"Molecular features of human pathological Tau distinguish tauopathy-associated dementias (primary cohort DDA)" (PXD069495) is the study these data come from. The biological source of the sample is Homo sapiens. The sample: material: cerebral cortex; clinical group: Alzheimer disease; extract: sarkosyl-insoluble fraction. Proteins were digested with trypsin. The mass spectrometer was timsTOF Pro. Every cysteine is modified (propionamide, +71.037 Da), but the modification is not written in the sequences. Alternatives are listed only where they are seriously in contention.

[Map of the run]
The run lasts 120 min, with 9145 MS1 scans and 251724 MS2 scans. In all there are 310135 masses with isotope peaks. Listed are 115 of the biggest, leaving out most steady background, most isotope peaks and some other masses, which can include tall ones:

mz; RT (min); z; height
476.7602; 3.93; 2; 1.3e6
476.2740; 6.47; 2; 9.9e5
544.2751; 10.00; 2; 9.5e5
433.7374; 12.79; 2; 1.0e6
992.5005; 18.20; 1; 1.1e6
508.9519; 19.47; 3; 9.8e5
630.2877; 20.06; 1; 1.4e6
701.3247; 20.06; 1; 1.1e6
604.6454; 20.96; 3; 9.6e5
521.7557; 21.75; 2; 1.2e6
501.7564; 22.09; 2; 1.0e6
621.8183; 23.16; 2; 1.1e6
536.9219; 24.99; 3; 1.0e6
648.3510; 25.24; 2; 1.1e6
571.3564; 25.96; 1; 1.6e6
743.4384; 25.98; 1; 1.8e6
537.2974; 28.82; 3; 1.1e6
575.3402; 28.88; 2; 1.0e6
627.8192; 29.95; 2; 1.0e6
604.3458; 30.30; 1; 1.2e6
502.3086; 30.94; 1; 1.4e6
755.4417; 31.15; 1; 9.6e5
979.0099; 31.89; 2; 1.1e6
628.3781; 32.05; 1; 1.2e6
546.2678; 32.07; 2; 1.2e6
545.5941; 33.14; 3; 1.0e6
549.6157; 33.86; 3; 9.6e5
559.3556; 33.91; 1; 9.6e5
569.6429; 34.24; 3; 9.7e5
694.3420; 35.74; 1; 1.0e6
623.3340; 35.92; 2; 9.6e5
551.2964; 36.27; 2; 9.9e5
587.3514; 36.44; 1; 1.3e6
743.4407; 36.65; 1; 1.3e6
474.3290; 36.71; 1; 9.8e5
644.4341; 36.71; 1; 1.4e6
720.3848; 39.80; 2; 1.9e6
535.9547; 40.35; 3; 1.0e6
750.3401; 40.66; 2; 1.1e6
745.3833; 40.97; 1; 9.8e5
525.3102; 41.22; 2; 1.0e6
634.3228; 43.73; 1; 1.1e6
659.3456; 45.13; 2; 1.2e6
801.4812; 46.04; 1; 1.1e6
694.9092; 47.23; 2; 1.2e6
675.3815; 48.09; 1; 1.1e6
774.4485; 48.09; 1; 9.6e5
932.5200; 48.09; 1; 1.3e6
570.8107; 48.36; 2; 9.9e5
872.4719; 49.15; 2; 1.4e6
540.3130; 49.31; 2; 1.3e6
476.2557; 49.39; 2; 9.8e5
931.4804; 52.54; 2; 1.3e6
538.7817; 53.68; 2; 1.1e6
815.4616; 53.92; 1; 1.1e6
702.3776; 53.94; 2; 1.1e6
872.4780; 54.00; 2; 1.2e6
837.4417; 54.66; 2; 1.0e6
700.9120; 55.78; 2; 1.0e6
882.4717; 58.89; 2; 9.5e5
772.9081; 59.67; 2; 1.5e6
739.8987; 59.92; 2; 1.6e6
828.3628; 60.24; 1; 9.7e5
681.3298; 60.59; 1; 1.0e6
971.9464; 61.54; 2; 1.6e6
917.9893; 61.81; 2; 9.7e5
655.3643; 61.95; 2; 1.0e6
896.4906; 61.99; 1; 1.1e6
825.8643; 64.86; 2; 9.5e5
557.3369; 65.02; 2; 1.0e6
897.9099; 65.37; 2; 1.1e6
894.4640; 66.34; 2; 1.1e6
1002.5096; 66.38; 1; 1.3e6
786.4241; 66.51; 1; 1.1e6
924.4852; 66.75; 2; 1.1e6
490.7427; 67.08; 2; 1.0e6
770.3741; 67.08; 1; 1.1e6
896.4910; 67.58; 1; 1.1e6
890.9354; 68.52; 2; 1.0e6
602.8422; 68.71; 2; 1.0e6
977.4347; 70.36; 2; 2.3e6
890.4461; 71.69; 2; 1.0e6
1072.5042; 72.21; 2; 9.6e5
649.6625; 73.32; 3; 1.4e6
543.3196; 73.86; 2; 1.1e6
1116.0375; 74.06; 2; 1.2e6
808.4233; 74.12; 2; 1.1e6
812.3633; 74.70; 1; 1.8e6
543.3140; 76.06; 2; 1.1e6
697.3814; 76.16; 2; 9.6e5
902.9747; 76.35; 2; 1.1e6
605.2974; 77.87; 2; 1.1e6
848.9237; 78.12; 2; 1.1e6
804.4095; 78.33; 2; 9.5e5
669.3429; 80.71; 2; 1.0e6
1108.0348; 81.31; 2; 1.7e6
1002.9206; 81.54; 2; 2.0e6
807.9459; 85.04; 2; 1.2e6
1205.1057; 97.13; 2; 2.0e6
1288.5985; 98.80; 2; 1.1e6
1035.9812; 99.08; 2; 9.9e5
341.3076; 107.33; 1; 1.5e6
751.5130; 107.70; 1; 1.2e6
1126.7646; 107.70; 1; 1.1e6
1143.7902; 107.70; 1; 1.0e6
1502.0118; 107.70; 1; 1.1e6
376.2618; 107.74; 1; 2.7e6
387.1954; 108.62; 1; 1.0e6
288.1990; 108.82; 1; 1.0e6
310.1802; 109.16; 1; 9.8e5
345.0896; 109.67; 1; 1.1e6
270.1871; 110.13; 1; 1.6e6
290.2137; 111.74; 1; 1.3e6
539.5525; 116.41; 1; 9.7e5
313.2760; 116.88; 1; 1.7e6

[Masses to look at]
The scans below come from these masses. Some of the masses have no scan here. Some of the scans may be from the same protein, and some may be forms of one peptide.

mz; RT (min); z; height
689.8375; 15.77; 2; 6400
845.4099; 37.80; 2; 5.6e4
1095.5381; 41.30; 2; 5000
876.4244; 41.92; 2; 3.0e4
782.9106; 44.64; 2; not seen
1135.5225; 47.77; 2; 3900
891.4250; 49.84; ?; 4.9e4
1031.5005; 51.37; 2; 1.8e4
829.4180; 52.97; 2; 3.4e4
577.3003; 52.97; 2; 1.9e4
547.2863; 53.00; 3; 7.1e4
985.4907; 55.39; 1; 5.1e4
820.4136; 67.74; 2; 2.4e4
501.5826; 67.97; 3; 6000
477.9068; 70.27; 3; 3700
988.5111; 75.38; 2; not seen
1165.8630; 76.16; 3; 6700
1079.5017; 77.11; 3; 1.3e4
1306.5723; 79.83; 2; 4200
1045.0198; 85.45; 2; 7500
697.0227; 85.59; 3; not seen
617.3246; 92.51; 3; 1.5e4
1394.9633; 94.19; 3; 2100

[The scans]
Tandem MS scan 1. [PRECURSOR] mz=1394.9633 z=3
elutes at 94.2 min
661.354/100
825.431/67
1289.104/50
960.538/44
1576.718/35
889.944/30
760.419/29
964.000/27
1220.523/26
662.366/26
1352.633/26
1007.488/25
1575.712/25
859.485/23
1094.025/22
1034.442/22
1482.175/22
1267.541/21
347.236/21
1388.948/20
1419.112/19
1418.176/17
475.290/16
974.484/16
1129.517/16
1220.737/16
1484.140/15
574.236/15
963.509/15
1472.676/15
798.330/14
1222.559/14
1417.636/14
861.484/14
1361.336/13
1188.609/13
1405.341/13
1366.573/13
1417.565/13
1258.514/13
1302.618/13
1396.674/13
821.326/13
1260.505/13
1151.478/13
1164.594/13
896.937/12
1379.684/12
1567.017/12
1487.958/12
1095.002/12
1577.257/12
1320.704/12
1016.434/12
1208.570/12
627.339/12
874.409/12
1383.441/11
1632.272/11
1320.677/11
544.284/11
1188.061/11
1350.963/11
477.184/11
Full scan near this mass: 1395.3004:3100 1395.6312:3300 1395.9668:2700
Peak annotations:
- 347.236: y3
- 475.290: y4
- 661.354: y6
- 760.419: y7
- 825.431: y16(2+)
- 859.485: y8
- 889.944: y17(2+)
- 960.538: y9
- 1016.434: b9-H2O
- 1034.442: b9
- 1094.025: y21(2+)
- 1220.523: b10
- 1320.704: y13
- 1388.948: precursor-H2O(3+)
- 1417.636: y27(2+)
- 1482.175: y28(2+)
Possible identities:
#1 MESQQESTLWEMQSDSVSSSFEPTMSATTTVVGEQISK - very likely
Source protein: Ankyrin-2 (ANK2, Q01484)

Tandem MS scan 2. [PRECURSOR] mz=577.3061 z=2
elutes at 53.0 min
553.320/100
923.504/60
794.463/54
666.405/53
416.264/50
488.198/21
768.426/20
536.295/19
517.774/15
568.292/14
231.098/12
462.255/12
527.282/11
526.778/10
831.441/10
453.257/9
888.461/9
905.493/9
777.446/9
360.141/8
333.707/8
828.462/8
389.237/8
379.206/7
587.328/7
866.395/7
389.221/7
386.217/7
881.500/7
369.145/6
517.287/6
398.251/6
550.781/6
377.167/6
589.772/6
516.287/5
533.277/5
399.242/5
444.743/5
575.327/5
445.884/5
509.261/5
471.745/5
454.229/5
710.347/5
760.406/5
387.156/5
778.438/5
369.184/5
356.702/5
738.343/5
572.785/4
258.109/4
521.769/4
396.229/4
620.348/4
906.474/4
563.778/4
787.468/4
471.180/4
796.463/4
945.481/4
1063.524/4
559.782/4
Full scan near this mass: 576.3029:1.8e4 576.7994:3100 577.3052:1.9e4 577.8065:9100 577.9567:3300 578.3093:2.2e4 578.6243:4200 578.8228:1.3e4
Peak annotations:
- 231.098: b2
- 258.109: internal EQ
- 333.707: y5(2+)
- 360.141: b3
- 379.206: internal QIH
- 389.221: y6-NH3(2+)
- 398.251: y3-H2O
- 416.264: y3
- 453.257: y7-H2O(2+)
- 462.255: y7(2+)
- 488.198: b4
- 517.774: y8-H2O(2+)
- 526.778: y8(2+)
- 527.282: y8(2+) 13C
- 536.295: y4-NH3
- 553.320: y4
- 568.292: precursor-H2O(2+)
- 666.405: y5
- 710.347: a6
- 738.343: b6
- 777.446: y6-NH3
- 794.463: y6
- 866.395: b7
- 905.493: y7-H2O
- 906.474: y7-NH3
- 923.504: y7
Possible identities:
#1 TEEQIHQIR - near certain
Source protein: Ankyrin-2 (ANK2, Q01484)

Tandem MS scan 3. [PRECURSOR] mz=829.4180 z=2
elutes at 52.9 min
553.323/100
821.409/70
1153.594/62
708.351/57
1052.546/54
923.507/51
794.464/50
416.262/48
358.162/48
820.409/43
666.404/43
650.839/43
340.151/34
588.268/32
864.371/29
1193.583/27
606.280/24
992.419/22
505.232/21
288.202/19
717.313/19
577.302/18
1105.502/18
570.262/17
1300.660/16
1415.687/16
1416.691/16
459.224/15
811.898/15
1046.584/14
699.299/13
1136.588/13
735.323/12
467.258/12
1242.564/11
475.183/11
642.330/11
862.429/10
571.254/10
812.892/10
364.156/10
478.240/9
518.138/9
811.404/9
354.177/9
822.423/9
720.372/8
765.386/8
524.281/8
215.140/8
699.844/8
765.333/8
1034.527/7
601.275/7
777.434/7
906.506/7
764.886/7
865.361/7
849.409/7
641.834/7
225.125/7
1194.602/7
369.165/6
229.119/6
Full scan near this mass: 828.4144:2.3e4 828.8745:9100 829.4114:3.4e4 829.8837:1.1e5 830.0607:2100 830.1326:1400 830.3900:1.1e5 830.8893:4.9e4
Against scan 2, this peptide measures about 504.22 Da heavier. Recurring here: that scan's y3, y4, y5, y6 and y7. Moved by the same mass: that scan's b2 to 735.323 (b6 here), b3 to 864.371 (b7 here), b4 to 992.419 (b8 here), b6 to 1242.564 (b10 here).
Peak annotations:
- 215.140: a2
- 225.125: b2-H2O
- 229.119: internal LD
- 288.202: y2
- 340.151: b3-H2O
- 358.162: b3
- 416.262: y3
- 505.232: b4
- 553.323: y4
- 577.302: y9(2+)
- 588.268: b5-H2O
- 606.280: b5
- 641.834: y10-H2O(2+)
- 642.330: y10-NH3(2+)
- 650.839: y10(2+)
- 666.404: y5
- 699.844: y11-NH3(2+)
- 708.351: y11(2+)
- 717.313: b6-H2O
- 735.323: b6
- 764.886: y12(2+)
- 765.386: y12(2+) 13C
- 777.434: y6-NH3
- 794.464: y6
- 820.409: precursor-H2O(2+)
- 864.371: b7
- 923.507: y7
- 992.419: b8
- 1034.527: y8-H2O
- 1052.546: y8
- 1105.502: b9
- 1136.588: y9-NH3
- 1153.594: y9
- 1242.564: b10
- 1300.660: y10
- 1415.687: y11
- 1416.691: y11 13C
Possible identities:
#1 ELDFTEEQIHQIR - near certain
Source protein: Ankyrin-2 (ANK2, Q01484)

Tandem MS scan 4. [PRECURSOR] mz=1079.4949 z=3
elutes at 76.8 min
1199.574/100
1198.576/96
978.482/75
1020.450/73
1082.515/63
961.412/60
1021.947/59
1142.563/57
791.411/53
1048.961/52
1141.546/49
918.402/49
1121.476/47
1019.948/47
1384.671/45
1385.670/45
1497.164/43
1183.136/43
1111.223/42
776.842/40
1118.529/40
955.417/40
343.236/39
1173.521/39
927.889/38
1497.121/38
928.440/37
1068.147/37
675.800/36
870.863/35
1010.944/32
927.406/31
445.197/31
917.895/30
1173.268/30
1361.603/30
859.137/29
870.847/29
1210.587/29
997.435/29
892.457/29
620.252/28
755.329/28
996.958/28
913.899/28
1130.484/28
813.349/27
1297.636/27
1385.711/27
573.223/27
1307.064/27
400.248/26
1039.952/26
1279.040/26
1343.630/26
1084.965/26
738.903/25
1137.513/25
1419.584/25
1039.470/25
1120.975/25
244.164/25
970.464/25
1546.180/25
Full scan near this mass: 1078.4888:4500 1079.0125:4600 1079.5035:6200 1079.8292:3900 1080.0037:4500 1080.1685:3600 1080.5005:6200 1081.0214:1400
Peak annotations:
- 244.164: y2
- 343.236: y3
- 400.248: y4
- 917.895: b16-H2O(2+)
- 918.402: b16-H2O(2+) 13C
- 961.412: b17-H2O(2+)
- 970.464: y18-H2O(2+)
- 978.482: y9
- 1010.944: b18-H2O(2+)
- 1019.948: b18(2+)
- 1020.450: b18(2+) 13C
- 1039.470: b19-H2O(2+)
- 1120.975: b20-H2O(2+)
- 1121.476: b20-H2O(2+) 13C
- 1141.546: y10
- 1173.521: b21(2+)
- 1198.576: y11
- 1199.574: y11 13C
- 1297.636: y12
- 1361.603: b24(2+)
- 1384.671: y13
- 1385.670: y13 13C
- 1497.164: b27(2+)
Possible identities:
#1 ESETCDHPPIVSEEDISVGYSTFQDGVPK - very likely
Source protein: Ankyrin-2 (ANK2, Q01484)

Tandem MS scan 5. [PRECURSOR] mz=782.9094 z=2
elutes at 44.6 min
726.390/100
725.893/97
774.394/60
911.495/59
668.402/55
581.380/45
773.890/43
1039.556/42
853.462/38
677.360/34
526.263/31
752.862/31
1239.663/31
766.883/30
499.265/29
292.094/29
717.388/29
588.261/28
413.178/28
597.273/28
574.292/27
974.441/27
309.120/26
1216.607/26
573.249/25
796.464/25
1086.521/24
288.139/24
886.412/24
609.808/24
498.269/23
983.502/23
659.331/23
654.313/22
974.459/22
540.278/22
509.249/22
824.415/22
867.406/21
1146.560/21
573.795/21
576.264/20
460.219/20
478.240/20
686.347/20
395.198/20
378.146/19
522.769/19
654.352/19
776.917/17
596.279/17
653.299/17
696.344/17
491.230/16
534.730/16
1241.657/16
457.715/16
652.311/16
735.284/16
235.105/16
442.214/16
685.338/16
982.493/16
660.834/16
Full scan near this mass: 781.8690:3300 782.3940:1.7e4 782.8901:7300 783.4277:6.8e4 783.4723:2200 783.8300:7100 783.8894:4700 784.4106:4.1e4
Peak annotations:
- 309.120: b3-NH3
- 413.178: b4
- 498.269: a5
- 526.263: b5
- 540.278: internal PNSLQ
- 581.380: y5
- 588.261: b11-NH3(2+)
- 654.313: b6
- 668.402: y6
- 677.360: y12(2+)
- 725.893: y13(2+)
- 726.390: y13(2+) 13C
- 773.890: precursor-H2O(2+)
- 774.394: precursor-NH3(2+)
- 796.464: y7
- 911.495: y8
- 1039.556: y9
- 1239.663: y11
Possible identities:
#1 NPNSLQDQSHALLK - near certain
Source protein: Ankyrin-2 (ANK2, Q01484)

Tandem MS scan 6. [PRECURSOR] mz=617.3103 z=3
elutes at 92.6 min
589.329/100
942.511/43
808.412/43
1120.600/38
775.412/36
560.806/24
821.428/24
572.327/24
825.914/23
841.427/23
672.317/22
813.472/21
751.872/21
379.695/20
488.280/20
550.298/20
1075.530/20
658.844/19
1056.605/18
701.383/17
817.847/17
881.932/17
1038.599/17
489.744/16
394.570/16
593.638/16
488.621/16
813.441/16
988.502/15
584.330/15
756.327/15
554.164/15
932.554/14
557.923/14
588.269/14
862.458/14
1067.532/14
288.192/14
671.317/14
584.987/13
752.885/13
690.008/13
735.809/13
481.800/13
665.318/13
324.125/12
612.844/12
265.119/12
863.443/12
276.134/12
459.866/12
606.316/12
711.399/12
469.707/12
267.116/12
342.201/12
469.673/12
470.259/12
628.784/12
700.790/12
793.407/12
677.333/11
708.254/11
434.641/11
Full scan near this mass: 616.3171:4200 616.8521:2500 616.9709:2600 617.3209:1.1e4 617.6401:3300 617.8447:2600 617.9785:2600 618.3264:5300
Peak annotations:
- 379.695: y6-NH3(2+)
- 488.280: y4
- 589.329: y5
- 593.638: y15(3+)
- 658.844: y11(2+)
- 671.317: b6
- 751.872: y13(2+)
- 775.412: y6
- 808.412: y14(2+)
- 841.427: b8
- 862.458: y7
- 988.502: b9
- 1075.530: b10
Possible identities:
#1 AYIADHLGFSWTELAR - near certain
Source protein: Ankyrin-2 (ANK2, Q01484)

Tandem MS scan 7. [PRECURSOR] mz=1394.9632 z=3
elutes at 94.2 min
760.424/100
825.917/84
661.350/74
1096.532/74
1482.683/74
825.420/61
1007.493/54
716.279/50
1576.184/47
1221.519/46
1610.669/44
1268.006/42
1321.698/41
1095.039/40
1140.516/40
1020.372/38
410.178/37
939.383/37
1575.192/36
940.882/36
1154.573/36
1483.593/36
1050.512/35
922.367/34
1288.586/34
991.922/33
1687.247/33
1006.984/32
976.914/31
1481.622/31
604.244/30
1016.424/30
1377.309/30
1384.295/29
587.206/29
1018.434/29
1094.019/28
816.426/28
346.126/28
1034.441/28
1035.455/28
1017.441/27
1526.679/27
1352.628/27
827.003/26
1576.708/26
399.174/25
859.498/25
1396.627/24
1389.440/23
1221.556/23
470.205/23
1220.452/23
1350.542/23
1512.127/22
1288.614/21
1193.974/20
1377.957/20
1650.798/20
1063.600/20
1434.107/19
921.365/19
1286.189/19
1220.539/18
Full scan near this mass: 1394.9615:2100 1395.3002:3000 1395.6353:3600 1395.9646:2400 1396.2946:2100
Same precursor as scan 1 and at about the same time. Recurring here: that scan's b9, b10, y6, y7, y8, y16(2+) and y21(2+).
Peak annotations:
- 587.206: b5-NH3
- 604.244: b5
- 661.350: y6
- 760.424: y7
- 816.426: y16-H2O(2+)
- 825.420: y16(2+)
- 825.917: y16(2+) 13C
- 859.498: y8
- 921.365: b8
- 1006.984: y19(2+)
- 1007.493: y19(2+) 13C
- 1016.424: b9-H2O
- 1034.441: b9
- 1050.512: y20(2+)
- 1094.019: y21(2+)
- 1220.539: b10
- 1575.192: y29(2+)
Possible identities:
#1 MESQQESTLWEMQSDSVSSSFEPTMSATTTVVGEQISK - very likely
Source protein: Ankyrin-2 (ANK2, Q01484)

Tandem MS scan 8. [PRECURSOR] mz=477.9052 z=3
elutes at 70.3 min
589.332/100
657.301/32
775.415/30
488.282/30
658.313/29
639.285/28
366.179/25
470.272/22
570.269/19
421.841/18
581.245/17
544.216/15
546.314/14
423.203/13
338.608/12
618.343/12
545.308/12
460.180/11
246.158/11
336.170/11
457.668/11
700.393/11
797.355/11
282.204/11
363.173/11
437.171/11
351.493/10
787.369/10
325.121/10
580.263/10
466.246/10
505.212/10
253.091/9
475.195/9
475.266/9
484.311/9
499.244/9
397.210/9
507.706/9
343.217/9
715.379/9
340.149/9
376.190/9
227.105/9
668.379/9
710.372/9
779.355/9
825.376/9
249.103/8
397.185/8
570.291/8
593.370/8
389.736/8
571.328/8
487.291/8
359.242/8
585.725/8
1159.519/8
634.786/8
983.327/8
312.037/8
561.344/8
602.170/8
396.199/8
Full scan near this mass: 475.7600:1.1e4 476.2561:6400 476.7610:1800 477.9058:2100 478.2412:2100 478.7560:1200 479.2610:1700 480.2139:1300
Relative to scan 6, the neutral mass is about 418.22 Da lighter. Shared peaks include that scan's y4, y5 and y6. Moved by the same mass: that scan's b8 to 423.203 (b4 here), b10 to 657.301 (b6 here).
Peak annotations:
- 246.158: y2
- 253.091: b2
- 359.242: y3
- 366.179: b3
- 423.203: b4
- 470.272: y4-H2O
- 488.282: y4
- 570.269: b5
- 571.328: y5-H2O
- 589.332: y5
- 639.285: b6-H2O
- 657.301: b6
- 775.415: y6
- 825.376: b7-H2O
Possible identities:
#1 DHLGFSWTELAR - near certain
Source protein: Ankyrin-2 (ANK2, Q01484)

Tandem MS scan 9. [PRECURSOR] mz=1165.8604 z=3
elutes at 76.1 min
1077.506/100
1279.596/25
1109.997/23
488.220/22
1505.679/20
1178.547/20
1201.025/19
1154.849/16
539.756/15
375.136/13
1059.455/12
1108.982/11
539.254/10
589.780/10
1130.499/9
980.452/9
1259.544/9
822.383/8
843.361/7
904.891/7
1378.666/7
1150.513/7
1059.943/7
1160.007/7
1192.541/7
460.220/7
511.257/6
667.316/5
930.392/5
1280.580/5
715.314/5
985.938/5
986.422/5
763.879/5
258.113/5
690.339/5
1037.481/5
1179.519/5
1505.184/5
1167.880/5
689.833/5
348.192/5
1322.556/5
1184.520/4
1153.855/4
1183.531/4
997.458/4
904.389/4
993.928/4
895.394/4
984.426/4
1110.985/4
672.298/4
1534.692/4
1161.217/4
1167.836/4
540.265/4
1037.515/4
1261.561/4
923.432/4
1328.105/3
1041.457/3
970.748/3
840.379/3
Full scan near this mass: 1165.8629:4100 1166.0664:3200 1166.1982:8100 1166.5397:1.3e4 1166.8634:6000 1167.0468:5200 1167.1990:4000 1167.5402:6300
Peak annotations:
- 348.192: internal FVT
- 375.136: b3
- 460.220: a4
- 488.220: b4
- 511.257: internal YFVT
- 539.254: y10(2+)
- 589.780: y11(2+)
- 689.833: y13(2+)
- 690.339: y13(2+) 13C
- 822.383: y7
- 843.361: b7
- 923.432: y8
- 930.392: b8
- 980.452: y9
- 1037.481: y18(2+)
- 1077.506: y10
- 1109.997: y19-H2O(2+)
- 1130.499: b10
- 1178.547: y11
- 1183.531: y20(2+)
- 1259.544: b11
- 1279.596: y12
- 1378.666: y13
Possible identities:
#1 MQDLPEESSLEYQQEYFVTTPGTETSETQK - very likely
Source protein: Ankyrin-2 (ANK2, Q01484)

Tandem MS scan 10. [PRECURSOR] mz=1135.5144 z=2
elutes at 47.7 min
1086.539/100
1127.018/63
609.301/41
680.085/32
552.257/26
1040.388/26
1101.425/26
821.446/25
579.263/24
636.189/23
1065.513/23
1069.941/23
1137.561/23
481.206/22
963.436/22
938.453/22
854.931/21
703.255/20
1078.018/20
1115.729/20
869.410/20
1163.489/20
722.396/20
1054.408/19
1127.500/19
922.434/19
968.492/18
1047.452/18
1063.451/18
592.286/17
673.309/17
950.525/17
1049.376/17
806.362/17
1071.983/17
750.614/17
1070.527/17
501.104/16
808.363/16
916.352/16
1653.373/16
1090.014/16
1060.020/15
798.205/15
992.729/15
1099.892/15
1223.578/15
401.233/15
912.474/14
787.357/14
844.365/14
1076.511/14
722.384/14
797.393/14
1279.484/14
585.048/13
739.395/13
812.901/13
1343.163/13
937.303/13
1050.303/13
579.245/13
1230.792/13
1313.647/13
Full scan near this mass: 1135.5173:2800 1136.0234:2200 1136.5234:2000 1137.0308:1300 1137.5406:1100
Peak annotations: none
Possible identities: no confident match

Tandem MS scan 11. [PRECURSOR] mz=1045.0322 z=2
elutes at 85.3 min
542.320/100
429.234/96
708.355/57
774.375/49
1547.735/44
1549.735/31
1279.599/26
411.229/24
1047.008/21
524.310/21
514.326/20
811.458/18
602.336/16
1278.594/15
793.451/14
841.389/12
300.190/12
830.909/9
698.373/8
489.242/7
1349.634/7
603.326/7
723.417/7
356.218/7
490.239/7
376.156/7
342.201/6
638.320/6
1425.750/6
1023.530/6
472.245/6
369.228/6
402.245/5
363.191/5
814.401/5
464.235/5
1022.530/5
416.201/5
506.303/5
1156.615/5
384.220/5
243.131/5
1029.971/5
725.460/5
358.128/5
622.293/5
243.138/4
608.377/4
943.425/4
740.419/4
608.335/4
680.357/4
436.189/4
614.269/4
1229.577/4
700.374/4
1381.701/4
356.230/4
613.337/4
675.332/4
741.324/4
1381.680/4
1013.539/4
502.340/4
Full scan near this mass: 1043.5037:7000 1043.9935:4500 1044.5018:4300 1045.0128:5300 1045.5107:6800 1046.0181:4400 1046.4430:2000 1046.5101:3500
Peak annotations:
- 300.190: b3
- 342.201: internal VIE
- 356.218: internal IEI
- 363.191: y3
- 411.229: b4-H2O
- 429.234: b4
- 464.235: y4
- 514.326: a5
- 524.310: b5-H2O
- 542.320: b5
- 675.332: y12(2+)
- 708.355: y6
- 740.419: b7
- 774.375: y14(2+)
- 793.451: b8-H2O
- 811.458: b8
- 830.909: y15(2+)
- 1278.594: y11
- 1349.634: y12
- 1381.701: b13
- 1547.735: y14
Possible identities:
#1 SVIEIPTAPMENVPFTESK - very likely
Source protein: Ankyrin-2 (ANK2, Q01484)

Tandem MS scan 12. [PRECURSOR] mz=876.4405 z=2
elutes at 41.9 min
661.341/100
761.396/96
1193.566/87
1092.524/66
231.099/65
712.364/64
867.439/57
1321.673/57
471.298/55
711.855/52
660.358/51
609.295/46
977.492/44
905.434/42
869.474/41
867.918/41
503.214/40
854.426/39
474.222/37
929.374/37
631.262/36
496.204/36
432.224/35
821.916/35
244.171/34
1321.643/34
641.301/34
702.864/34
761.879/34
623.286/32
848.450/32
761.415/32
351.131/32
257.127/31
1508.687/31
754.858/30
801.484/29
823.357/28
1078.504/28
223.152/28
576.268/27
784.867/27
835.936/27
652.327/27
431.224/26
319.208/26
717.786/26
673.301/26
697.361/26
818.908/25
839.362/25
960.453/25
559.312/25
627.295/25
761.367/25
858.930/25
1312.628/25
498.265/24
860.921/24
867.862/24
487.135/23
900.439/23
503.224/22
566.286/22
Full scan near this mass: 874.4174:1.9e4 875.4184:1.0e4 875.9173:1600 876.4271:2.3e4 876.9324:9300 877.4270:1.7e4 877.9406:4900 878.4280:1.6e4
Peak annotations:
- 231.099: b2
- 471.298: y4
- 474.222: internal KTDE
- 559.312: b5
- 641.301: b11(2+)
- 652.327: y11-H2O(2+)
- 660.358: b6
- 661.341: y11(2+)
- 702.864: y12-H2O(2+)
- 711.855: y12(2+)
- 712.364: y12(2+) 13C
- 754.858: b13(2+)
- 761.396: y13(2+)
- 848.450: y7
- 867.439: precursor-H2O(2+)
- 867.918: precursor-NH3(2+)
- 960.453: y8-NH3
- 977.492: y8
- 1092.524: y9
- 1193.566: y10
- 1321.673: y11
- 1508.687: b13
Possible identities:
#1 TEVTKTDETFENLPK - near certain
Source protein: Ankyrin-2 (ANK2, Q01484)

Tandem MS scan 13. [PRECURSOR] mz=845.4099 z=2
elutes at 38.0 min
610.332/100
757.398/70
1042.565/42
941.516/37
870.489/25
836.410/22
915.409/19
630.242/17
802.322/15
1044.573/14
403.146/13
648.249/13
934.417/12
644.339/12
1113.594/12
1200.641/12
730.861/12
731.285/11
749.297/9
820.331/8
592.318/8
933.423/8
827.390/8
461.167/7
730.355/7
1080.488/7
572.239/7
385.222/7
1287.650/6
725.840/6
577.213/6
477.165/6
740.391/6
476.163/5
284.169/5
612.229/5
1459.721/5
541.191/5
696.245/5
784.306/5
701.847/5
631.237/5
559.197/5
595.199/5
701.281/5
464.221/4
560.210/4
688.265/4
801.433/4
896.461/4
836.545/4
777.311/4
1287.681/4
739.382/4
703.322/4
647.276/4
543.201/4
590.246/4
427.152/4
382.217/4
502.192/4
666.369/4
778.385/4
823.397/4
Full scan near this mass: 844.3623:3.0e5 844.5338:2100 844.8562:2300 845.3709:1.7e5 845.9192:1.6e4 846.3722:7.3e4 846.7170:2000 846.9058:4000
Peak annotations:
- 284.169: y2
- 385.222: y3
- 403.146: b4
- 559.197: b6-H2O
- 577.213: b6
- 592.318: y5-H2O
- 610.332: y5
- 630.242: b7-H2O
- 644.339: y12(2+)
- 648.249: b7
- 701.847: y13(2+)
- 730.355: y14(2+)
- 730.861: y14(2+) 13C
- 731.285: b8-H2O
- 739.382: y6-H2O
- 749.297: b8
- 757.398: y6
- 802.322: b9-H2O
- 820.331: b9
- 836.410: precursor-H2O(2+)
- 870.489: y7
- 915.409: b10-H2O
- 933.423: b10
- 941.516: y8
- 1042.565: y9
- 1080.488: b11
- 1113.594: y10
- 1200.641: y11
- 1287.681: y12
- 1459.721: y14
Possible identities:
#1 TEGDSSATALFPQTHK - near certain
Source protein: Ankyrin-2 (ANK2, Q01484)

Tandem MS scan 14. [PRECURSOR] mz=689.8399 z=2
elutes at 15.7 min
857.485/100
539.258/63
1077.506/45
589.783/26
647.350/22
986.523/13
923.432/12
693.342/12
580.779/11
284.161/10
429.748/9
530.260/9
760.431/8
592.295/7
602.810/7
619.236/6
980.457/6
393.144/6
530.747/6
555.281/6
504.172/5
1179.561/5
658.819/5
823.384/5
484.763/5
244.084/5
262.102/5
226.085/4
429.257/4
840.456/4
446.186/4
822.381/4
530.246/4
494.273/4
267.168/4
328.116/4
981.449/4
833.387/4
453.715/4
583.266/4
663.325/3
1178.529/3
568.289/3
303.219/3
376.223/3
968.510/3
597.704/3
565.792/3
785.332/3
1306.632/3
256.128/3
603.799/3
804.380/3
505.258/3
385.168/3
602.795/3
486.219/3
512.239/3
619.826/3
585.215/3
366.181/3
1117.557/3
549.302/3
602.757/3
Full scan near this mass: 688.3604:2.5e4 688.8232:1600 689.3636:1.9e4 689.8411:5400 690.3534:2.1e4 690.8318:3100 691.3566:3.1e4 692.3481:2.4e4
Compared with scan 9, this peptide measures about 2116.89 Da lighter. Shared peaks include scan 9's y7, y8, y9, y10, y10(2+) and y11(2+).
Peak annotations:
- 256.128: internal TPG
- 284.161: b3-H2O
- 376.223: y3
- 446.186: internal SETQ
- 486.219: internal PGTET
- 505.258: y4
- 530.246: y10-H2O(2+)
- 530.747: y10-NH3(2+)
- 539.258: y10(2+)
- 580.779: y11-H2O(2+)
- 589.783: y11(2+)
- 592.295: y5
- 693.342: y6
- 804.380: y7-H2O
- 822.381: y7
- 923.432: y8
- 980.457: y9
- 1077.506: y10
Possible identities:
#1 VTTPGTETSETQK - near certain
Source protein: Ankyrin-2 (ANK2, Q01484)

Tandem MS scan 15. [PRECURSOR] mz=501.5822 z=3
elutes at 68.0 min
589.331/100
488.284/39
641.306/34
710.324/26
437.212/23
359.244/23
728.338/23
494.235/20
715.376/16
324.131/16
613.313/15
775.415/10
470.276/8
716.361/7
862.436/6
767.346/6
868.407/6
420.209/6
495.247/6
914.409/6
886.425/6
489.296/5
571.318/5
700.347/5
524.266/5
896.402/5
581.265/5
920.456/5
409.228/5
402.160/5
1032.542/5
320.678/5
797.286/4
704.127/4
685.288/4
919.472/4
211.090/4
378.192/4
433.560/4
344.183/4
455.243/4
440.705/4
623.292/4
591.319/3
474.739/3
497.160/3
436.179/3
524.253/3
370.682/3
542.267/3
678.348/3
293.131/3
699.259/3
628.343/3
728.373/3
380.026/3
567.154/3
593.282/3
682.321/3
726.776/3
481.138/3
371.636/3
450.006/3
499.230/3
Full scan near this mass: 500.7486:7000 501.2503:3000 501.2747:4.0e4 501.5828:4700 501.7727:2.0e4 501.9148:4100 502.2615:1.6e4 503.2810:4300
Compared with scan 8, this peptide measures about 71.03 Da heavier. Shared peaks include scan 8's y3, y4, y5 and y6. Moved by the same mass: that scan's b2 to 324.131 (b3 here), b3 to 437.212 (b4 here), b4 to 494.235 (b5 here), b5 to 641.306 (b6 here), b6 to 728.338 (b7 here).
Peak annotations:
- 324.131: b3
- 344.183: internal TEL
- 359.244: y3
- 437.212: b4
- 455.243: internal HLGF
- 470.276: y4-H2O
- 488.284: y4
- 494.235: b5
- 499.230: b9-H2O(2+)
- 571.318: y5-H2O
- 589.331: y5
- 613.313: a6
- 623.292: b6-H2O
- 641.306: b6
- 700.347: a7
- 710.324: b7-H2O
- 716.361: y12(2+)
- 728.338: b7
- 775.415: y6
- 862.436: y7
- 886.425: a8
- 896.402: b8-H2O
- 914.409: b8
Possible identities:
#1 ADHLGFSWTELAR - near certain
Source protein: Ankyrin-2 (ANK2, Q01484)

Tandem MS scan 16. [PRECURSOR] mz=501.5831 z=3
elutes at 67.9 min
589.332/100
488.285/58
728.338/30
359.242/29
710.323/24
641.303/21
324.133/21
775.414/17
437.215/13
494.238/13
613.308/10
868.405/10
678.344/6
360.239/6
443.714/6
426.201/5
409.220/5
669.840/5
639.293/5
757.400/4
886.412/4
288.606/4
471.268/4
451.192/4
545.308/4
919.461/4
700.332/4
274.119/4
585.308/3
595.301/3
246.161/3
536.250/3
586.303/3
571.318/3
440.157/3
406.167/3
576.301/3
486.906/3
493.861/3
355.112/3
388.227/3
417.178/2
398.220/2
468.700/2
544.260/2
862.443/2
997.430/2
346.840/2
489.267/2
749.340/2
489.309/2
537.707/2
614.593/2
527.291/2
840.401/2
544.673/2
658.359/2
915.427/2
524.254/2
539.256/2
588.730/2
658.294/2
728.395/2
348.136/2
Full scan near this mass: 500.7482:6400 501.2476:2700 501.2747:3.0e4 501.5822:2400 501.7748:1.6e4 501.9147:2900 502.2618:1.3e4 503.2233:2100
The same precursor as scan 15 and at about the same time. The peaks in common include that scan's b5, b6, b7, y3, y4, y5, y6 and y7.
Peak annotations:
- 246.161: y2
- 274.119: internal SW
- 324.133: b3
- 359.242: y3
- 409.220: a4
- 417.178: internal WTE
- 437.215: b4
- 488.285: y4
- 494.238: b5
- 571.318: y5-H2O
- 589.332: y5
- 613.308: a6
- 641.303: b6
- 710.323: b7-H2O
- 728.338: b7
- 757.400: y6-H2O
- 775.414: y6
- 862.443: y7
Possible identities:
#1 ADHLGFSWTELAR - near certain
Source protein: Ankyrin-2 (ANK2, Q01484)

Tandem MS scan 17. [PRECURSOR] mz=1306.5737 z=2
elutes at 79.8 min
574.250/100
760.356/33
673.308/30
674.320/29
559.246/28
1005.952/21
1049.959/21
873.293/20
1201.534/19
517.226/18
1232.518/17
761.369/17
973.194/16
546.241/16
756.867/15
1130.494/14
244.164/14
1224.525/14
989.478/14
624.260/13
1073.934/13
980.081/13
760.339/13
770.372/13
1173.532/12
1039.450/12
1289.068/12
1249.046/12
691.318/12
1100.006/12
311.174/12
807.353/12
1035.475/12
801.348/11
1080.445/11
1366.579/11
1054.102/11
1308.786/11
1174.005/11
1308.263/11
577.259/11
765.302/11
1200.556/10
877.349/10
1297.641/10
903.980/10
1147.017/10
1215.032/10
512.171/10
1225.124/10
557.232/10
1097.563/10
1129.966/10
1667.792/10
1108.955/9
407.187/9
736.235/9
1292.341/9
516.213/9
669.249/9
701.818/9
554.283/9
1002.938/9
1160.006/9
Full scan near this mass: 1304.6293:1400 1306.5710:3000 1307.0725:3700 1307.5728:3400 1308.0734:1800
Compared with scan 4, this peptide measures about 624.33 Da lighter. Shifted by that mass: that scan's y10 to 517.226 (y4 here), y11 to 574.250 (y5 here), y12 to 673.308 (y6 here), y13 to 760.356 (y7 here).
Peak annotations:
- 407.187: internal SVGY
- 517.226: y4
- 574.250: y5
- 673.308: y6
- 736.235: b6
- 760.356: y7
- 873.293: b7
- 1039.450: b19-H2O(2+)
- 1129.966: b20(2+)
- 1215.032: b22-H2O(2+)
- 1366.579: b12
Possible identities:
#1 ESETCDHPPIVSEEDISVGYSTF - very likely
Source protein: Ankyrin-2 (ANK2, Q01484)

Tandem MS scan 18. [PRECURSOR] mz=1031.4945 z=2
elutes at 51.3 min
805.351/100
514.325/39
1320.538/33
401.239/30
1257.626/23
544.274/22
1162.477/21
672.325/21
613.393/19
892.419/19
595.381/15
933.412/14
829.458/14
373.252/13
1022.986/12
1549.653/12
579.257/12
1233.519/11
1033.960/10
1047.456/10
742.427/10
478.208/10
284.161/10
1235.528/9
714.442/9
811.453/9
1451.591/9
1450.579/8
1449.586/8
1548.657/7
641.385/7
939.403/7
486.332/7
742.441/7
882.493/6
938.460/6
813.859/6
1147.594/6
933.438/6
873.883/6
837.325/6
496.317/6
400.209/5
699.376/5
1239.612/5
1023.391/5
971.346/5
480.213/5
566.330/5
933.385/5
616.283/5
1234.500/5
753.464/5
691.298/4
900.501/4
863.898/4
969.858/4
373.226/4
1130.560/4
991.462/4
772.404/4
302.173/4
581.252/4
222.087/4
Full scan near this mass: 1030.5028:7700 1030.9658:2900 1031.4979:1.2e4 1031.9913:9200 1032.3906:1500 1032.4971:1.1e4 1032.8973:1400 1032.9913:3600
Peak annotations:
- 284.161: b3-H2O
- 302.173: b3
- 401.239: b4
- 478.208: y3
- 486.332: a5
- 496.317: b5-H2O
- 514.325: b5
- 579.257: y4
- 595.381: b6-H2O
- 613.393: b6
- 714.442: a7
- 742.441: b7
- 805.351: y6
- 811.453: b8-H2O
- 829.458: b8
- 882.493: b9-H2O
- 900.501: b9
- 933.412: y7
- 1022.986: precursor-NH3(2+)
- 1047.456: y8
- 1162.477: y9
- 1233.519: y10
- 1239.612: b12-H2O
- 1257.626: b12
- 1320.538: y11
- 1449.586: y12
- 1450.579: y12 13C
- 1451.591: y12 13C2
- 1548.657: y13
- 1549.653: y13 13C
Possible identities:
#1 TSLVIVESADNQPETCER - near certain
Source protein: Ankyrin-2 (ANK2, Q01484)

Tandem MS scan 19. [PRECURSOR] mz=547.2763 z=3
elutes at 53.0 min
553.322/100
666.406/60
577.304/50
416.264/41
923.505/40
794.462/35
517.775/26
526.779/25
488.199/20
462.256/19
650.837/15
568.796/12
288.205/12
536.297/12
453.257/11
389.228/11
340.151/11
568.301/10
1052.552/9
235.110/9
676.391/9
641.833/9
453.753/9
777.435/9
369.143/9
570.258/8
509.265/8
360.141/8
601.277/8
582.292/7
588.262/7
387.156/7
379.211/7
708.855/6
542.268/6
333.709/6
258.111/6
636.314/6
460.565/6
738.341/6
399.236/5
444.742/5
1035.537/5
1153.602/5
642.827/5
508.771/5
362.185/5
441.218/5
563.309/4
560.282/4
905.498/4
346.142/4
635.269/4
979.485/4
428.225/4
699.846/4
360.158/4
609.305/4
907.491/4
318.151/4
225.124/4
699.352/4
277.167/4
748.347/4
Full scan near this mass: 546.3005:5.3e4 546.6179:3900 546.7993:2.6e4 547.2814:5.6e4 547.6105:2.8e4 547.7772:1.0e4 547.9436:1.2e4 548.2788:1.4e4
Relative to scan 3, this peptide measures about 18.01 Da lighter. The peaks in common include scan 3's y4, y5, y6, y7, y8, y9, y9(2+) and y10(2+). Shifted by that mass: that scan's b3 to 340.151, b5 to 588.262.
Peak annotations:
- 225.124: b2
- 258.111: internal EQ
- 277.167: y4(2+)
- 288.205: y2
- 333.709: y5(2+)
- 340.151: b3
- 360.141: internal TEE
- 379.211: internal QIH
- 389.228: y6-NH3(2+)
- 399.236: y3-NH3
- 416.264: y3
- 453.257: y7-H2O(2+)
- 462.256: y7(2+)
- 488.199: internal TEEQ
- 517.775: y8-H2O(2+)
- 526.779: y8(2+)
- 536.297: y4-NH3
- 553.322: y4
- 568.301: y9-H2O(2+)
- 568.796: y9-NH3(2+)
- 570.258: b5-H2O
- 577.304: y9(2+)
- 588.262: b5
- 641.833: y10-H2O(2+)
- 650.837: y10(2+)
- 666.406: y5
- 699.352: y11-H2O(2+)
- 699.846: y11-NH3(2+)
- 777.435: y6-NH3
- 794.462: y6
- 905.498: y7-H2O
- 923.505: y7
- 1035.537: y8-NH3
- 1052.552: y8
- 1153.602: y9
Possible identities:
#1 (pyro)-ELDFTEEQIHQIR - likely
Source protein: Ankyrin-2 (ANK2, Q01484), if the peptide is right

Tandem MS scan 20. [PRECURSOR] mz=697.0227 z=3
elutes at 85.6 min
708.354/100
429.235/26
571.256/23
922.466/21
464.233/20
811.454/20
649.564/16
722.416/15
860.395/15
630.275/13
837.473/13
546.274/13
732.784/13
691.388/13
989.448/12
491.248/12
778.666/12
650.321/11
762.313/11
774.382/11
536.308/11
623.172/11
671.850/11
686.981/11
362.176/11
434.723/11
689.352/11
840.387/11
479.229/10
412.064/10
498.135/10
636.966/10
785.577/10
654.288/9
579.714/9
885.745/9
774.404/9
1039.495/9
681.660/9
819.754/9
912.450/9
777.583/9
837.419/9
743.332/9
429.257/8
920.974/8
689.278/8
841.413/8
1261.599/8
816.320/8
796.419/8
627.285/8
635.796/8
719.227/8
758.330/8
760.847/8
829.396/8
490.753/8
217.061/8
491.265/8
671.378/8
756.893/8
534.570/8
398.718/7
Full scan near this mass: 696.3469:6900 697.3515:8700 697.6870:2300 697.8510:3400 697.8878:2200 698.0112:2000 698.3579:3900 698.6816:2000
Same neutral mass as scan 11, in a different charge state and at about the same time. Recurring here: that scan's b4, b8, y4, y6 and y14(2+).
Peak annotations:
- 429.235: b4
- 464.233: y4
- 571.256: internal PMENV
- 708.354: y6
- 722.416: b7-H2O
- 774.382: y14(2+)
- 811.454: b8
Possible identities:
#1 SVIEIPTAPMENVPFTESK - very likely
Source protein: Ankyrin-2 (ANK2, Q01484)

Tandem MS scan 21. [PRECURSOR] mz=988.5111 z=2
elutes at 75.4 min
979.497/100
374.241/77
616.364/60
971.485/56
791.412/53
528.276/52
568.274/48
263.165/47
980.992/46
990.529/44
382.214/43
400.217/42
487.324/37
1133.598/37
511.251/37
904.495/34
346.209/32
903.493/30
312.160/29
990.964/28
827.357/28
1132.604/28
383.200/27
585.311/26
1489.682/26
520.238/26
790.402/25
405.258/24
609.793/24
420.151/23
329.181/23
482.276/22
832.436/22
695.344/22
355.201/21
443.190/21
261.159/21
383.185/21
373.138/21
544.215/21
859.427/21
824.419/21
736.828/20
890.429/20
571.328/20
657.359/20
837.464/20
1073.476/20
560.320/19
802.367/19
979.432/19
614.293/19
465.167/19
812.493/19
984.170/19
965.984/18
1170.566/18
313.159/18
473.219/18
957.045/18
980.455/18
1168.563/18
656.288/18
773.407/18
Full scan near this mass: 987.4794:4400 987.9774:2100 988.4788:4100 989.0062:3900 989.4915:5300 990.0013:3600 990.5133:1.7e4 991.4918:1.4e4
Peak annotations:
- 261.159: y2
- 312.160: b3-NH3
- 329.181: b3
- 374.241: y3
- 382.214: b4-H2O
- 383.200: b4-NH3
- 400.217: b4
- 487.324: y4
- 511.251: b5-NH3
- 528.276: b5
- 568.274: b6-NH3
- 616.364: y5
- 695.344: b7-H2O
- 790.402: y6
- 824.419: y14(2+)
- 827.357: b8-NH3
- 859.427: y15-NH3(2+)
- 903.493: y7
- 979.497: precursor-H2O(2+)
- 1132.604: y9
- 1133.598: y9 13C
- 1168.563: b11-H2O
- 1489.682: b13
Possible identities:
#1 QLSAQGQMTQLCELINK - near certain
Source protein: COP9 signalosome complex subunit 3 (COPS3, Q9UNS2)

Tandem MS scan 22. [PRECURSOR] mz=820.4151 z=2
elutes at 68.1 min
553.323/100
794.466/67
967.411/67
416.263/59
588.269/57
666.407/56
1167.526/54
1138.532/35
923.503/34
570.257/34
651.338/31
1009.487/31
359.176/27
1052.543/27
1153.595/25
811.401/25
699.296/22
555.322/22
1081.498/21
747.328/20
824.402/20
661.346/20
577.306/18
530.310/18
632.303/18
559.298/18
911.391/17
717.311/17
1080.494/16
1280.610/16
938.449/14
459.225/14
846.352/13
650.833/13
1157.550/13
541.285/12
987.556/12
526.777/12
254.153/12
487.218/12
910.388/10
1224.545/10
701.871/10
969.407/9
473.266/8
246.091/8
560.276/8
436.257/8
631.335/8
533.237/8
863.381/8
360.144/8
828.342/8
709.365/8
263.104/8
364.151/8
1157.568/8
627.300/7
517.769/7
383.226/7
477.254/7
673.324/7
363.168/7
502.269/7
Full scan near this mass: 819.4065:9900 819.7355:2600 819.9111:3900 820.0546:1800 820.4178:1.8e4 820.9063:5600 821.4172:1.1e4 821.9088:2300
Against scan 3, this peptide measures about 18.01 Da lighter. The peaks in common include scan 3's y4, y5, y6, y7, y8, y9, y9(2+) and y10(2+). Shifted by that mass: scan 3's b4 to 487.218, b5 to 588.269, b6 to 717.311, b7 to 846.352, b10 to 1224.545.
Peak annotations:
- 263.104: internal DF
- 364.151: internal DFT
- 416.263: y3
- 459.225: a4
- 487.218: b4
- 517.769: y8-H2O(2+)
- 526.777: y8(2+)
- 553.323: y4
- 570.257: b5-H2O
- 577.306: y9(2+)
- 588.269: b5
- 650.833: y10(2+)
- 666.407: y5
- 699.296: b6-H2O
- 717.311: b6
- 794.466: y6
- 811.401: precursor-H2O(2+)
- 828.342: b7-H2O
- 846.352: b7
- 923.503: y7
- 1052.543: y8
- 1153.595: y9
- 1224.545: b10
Possible identities:
#1 (pyro)-ELDFTEEQIHQIR - likely
Source protein: Ankyrin-2 (ANK2, Q01484), if the peptide is right

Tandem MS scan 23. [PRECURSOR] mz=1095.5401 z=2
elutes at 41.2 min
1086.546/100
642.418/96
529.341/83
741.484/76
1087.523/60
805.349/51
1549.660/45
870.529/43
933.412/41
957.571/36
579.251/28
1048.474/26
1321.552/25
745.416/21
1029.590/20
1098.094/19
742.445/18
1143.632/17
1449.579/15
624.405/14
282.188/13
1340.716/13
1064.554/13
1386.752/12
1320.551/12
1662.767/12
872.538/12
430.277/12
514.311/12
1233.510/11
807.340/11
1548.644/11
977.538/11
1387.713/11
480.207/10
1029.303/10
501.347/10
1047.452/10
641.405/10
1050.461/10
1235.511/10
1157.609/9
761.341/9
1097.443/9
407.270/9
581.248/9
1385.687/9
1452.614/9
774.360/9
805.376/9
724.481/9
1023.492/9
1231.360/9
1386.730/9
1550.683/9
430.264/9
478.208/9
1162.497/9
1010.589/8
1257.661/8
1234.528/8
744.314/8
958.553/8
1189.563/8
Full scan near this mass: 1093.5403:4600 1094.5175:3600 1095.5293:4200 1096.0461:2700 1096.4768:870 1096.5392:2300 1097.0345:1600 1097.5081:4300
Relative to scan 18, this peptide measures about 128.09 Da heavier. The peaks in common include scan 18's y6, y7, y8, y9, y10, y11, y12 and y13. Shifted by that mass: scan 18's b3 to 430.264 (b4 here), b4 to 529.341 (b5 here), b5 to 642.418 (b6 here), b6 to 741.484 (b7 here), b7 to 870.529 (b8 here).
Peak annotations:
- 430.264: b4
- 478.208: y3
- 529.341: b5
- 579.251: y4
- 624.405: b6-H2O
- 642.418: b6
- 741.484: b7
- 805.349: y6
- 870.529: b8
- 933.412: y7
- 957.571: b9
- 1010.589: b10-H2O
- 1047.452: y8
- 1086.546: precursor-H2O(2+)
- 1143.632: b11
- 1162.497: y9
- 1233.510: y10
- 1257.661: b12
- 1320.551: y11
- 1449.579: y12
- 1548.644: y13
Possible identities:
#1 KTSLVIVESADNQPETCER - near certain
Source protein: Ankyrin-2 (ANK2, Q01484)

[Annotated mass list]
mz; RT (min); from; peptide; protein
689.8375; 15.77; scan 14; VTTPGTETSETQK; ANK2
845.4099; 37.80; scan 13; TEGDSSATALFPQTHK; ANK2
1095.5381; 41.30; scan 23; KTSLVIVESADNQPETCER; ANK2
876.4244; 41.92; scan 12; TEVTKTDETFENLPK; ANK2
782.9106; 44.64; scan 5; NPNSLQDQSHALLK; ANK2
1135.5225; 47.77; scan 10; no label; -
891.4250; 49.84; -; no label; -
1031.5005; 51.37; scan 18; TSLVIVESADNQPETCER; ANK2
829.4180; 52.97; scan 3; ELDFTEEQIHQIR; ANK2
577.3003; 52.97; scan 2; TEEQIHQIR; ANK2
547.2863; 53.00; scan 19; (pyro)-ELDFTEEQIHQIR (uncertain); ANK2, if the peptide is right
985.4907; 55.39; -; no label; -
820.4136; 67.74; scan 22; (pyro)-ELDFTEEQIHQIR (uncertain); ANK2, if the peptide is right
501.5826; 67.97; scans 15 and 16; ADHLGFSWTELAR; ANK2
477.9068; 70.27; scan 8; DHLGFSWTELAR; ANK2
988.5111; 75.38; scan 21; QLSAQGQMTQLCELINK; COPS3
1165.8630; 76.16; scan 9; MQDLPEESSLEYQQEYFVTTPGTETSETQK; ANK2
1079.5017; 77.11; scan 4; ESETCDHPPIVSEEDISVGYSTFQDGVPK; ANK2
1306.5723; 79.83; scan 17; ESETCDHPPIVSEEDISVGYSTF; ANK2
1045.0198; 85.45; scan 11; SVIEIPTAPMENVPFTESK; ANK2
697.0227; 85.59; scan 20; SVIEIPTAPMENVPFTESK; ANK2
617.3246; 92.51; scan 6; AYIADHLGFSWTELAR; ANK2
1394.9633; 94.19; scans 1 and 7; MESQQESTLWEMQSDSVSSSFEPTMSATTTVVGEQISK; ANK2

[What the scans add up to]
- Scans 1, 2, 3, 4, 5, 6, 7, 8, 9, 11, 12, 13, 14, 15, 16, 17, 18, 20 and 23: 16 peptides of Ankyrin-2 (ANK2, Q01484). These scans cover residues 2874-2888, 2995-3032, 3283-3301, 3574-3602, 3605-3618, 3702-3746, 3757-3786 and 3843-3861 of its 3957 residues. Scans 19 and 22 may belong here too.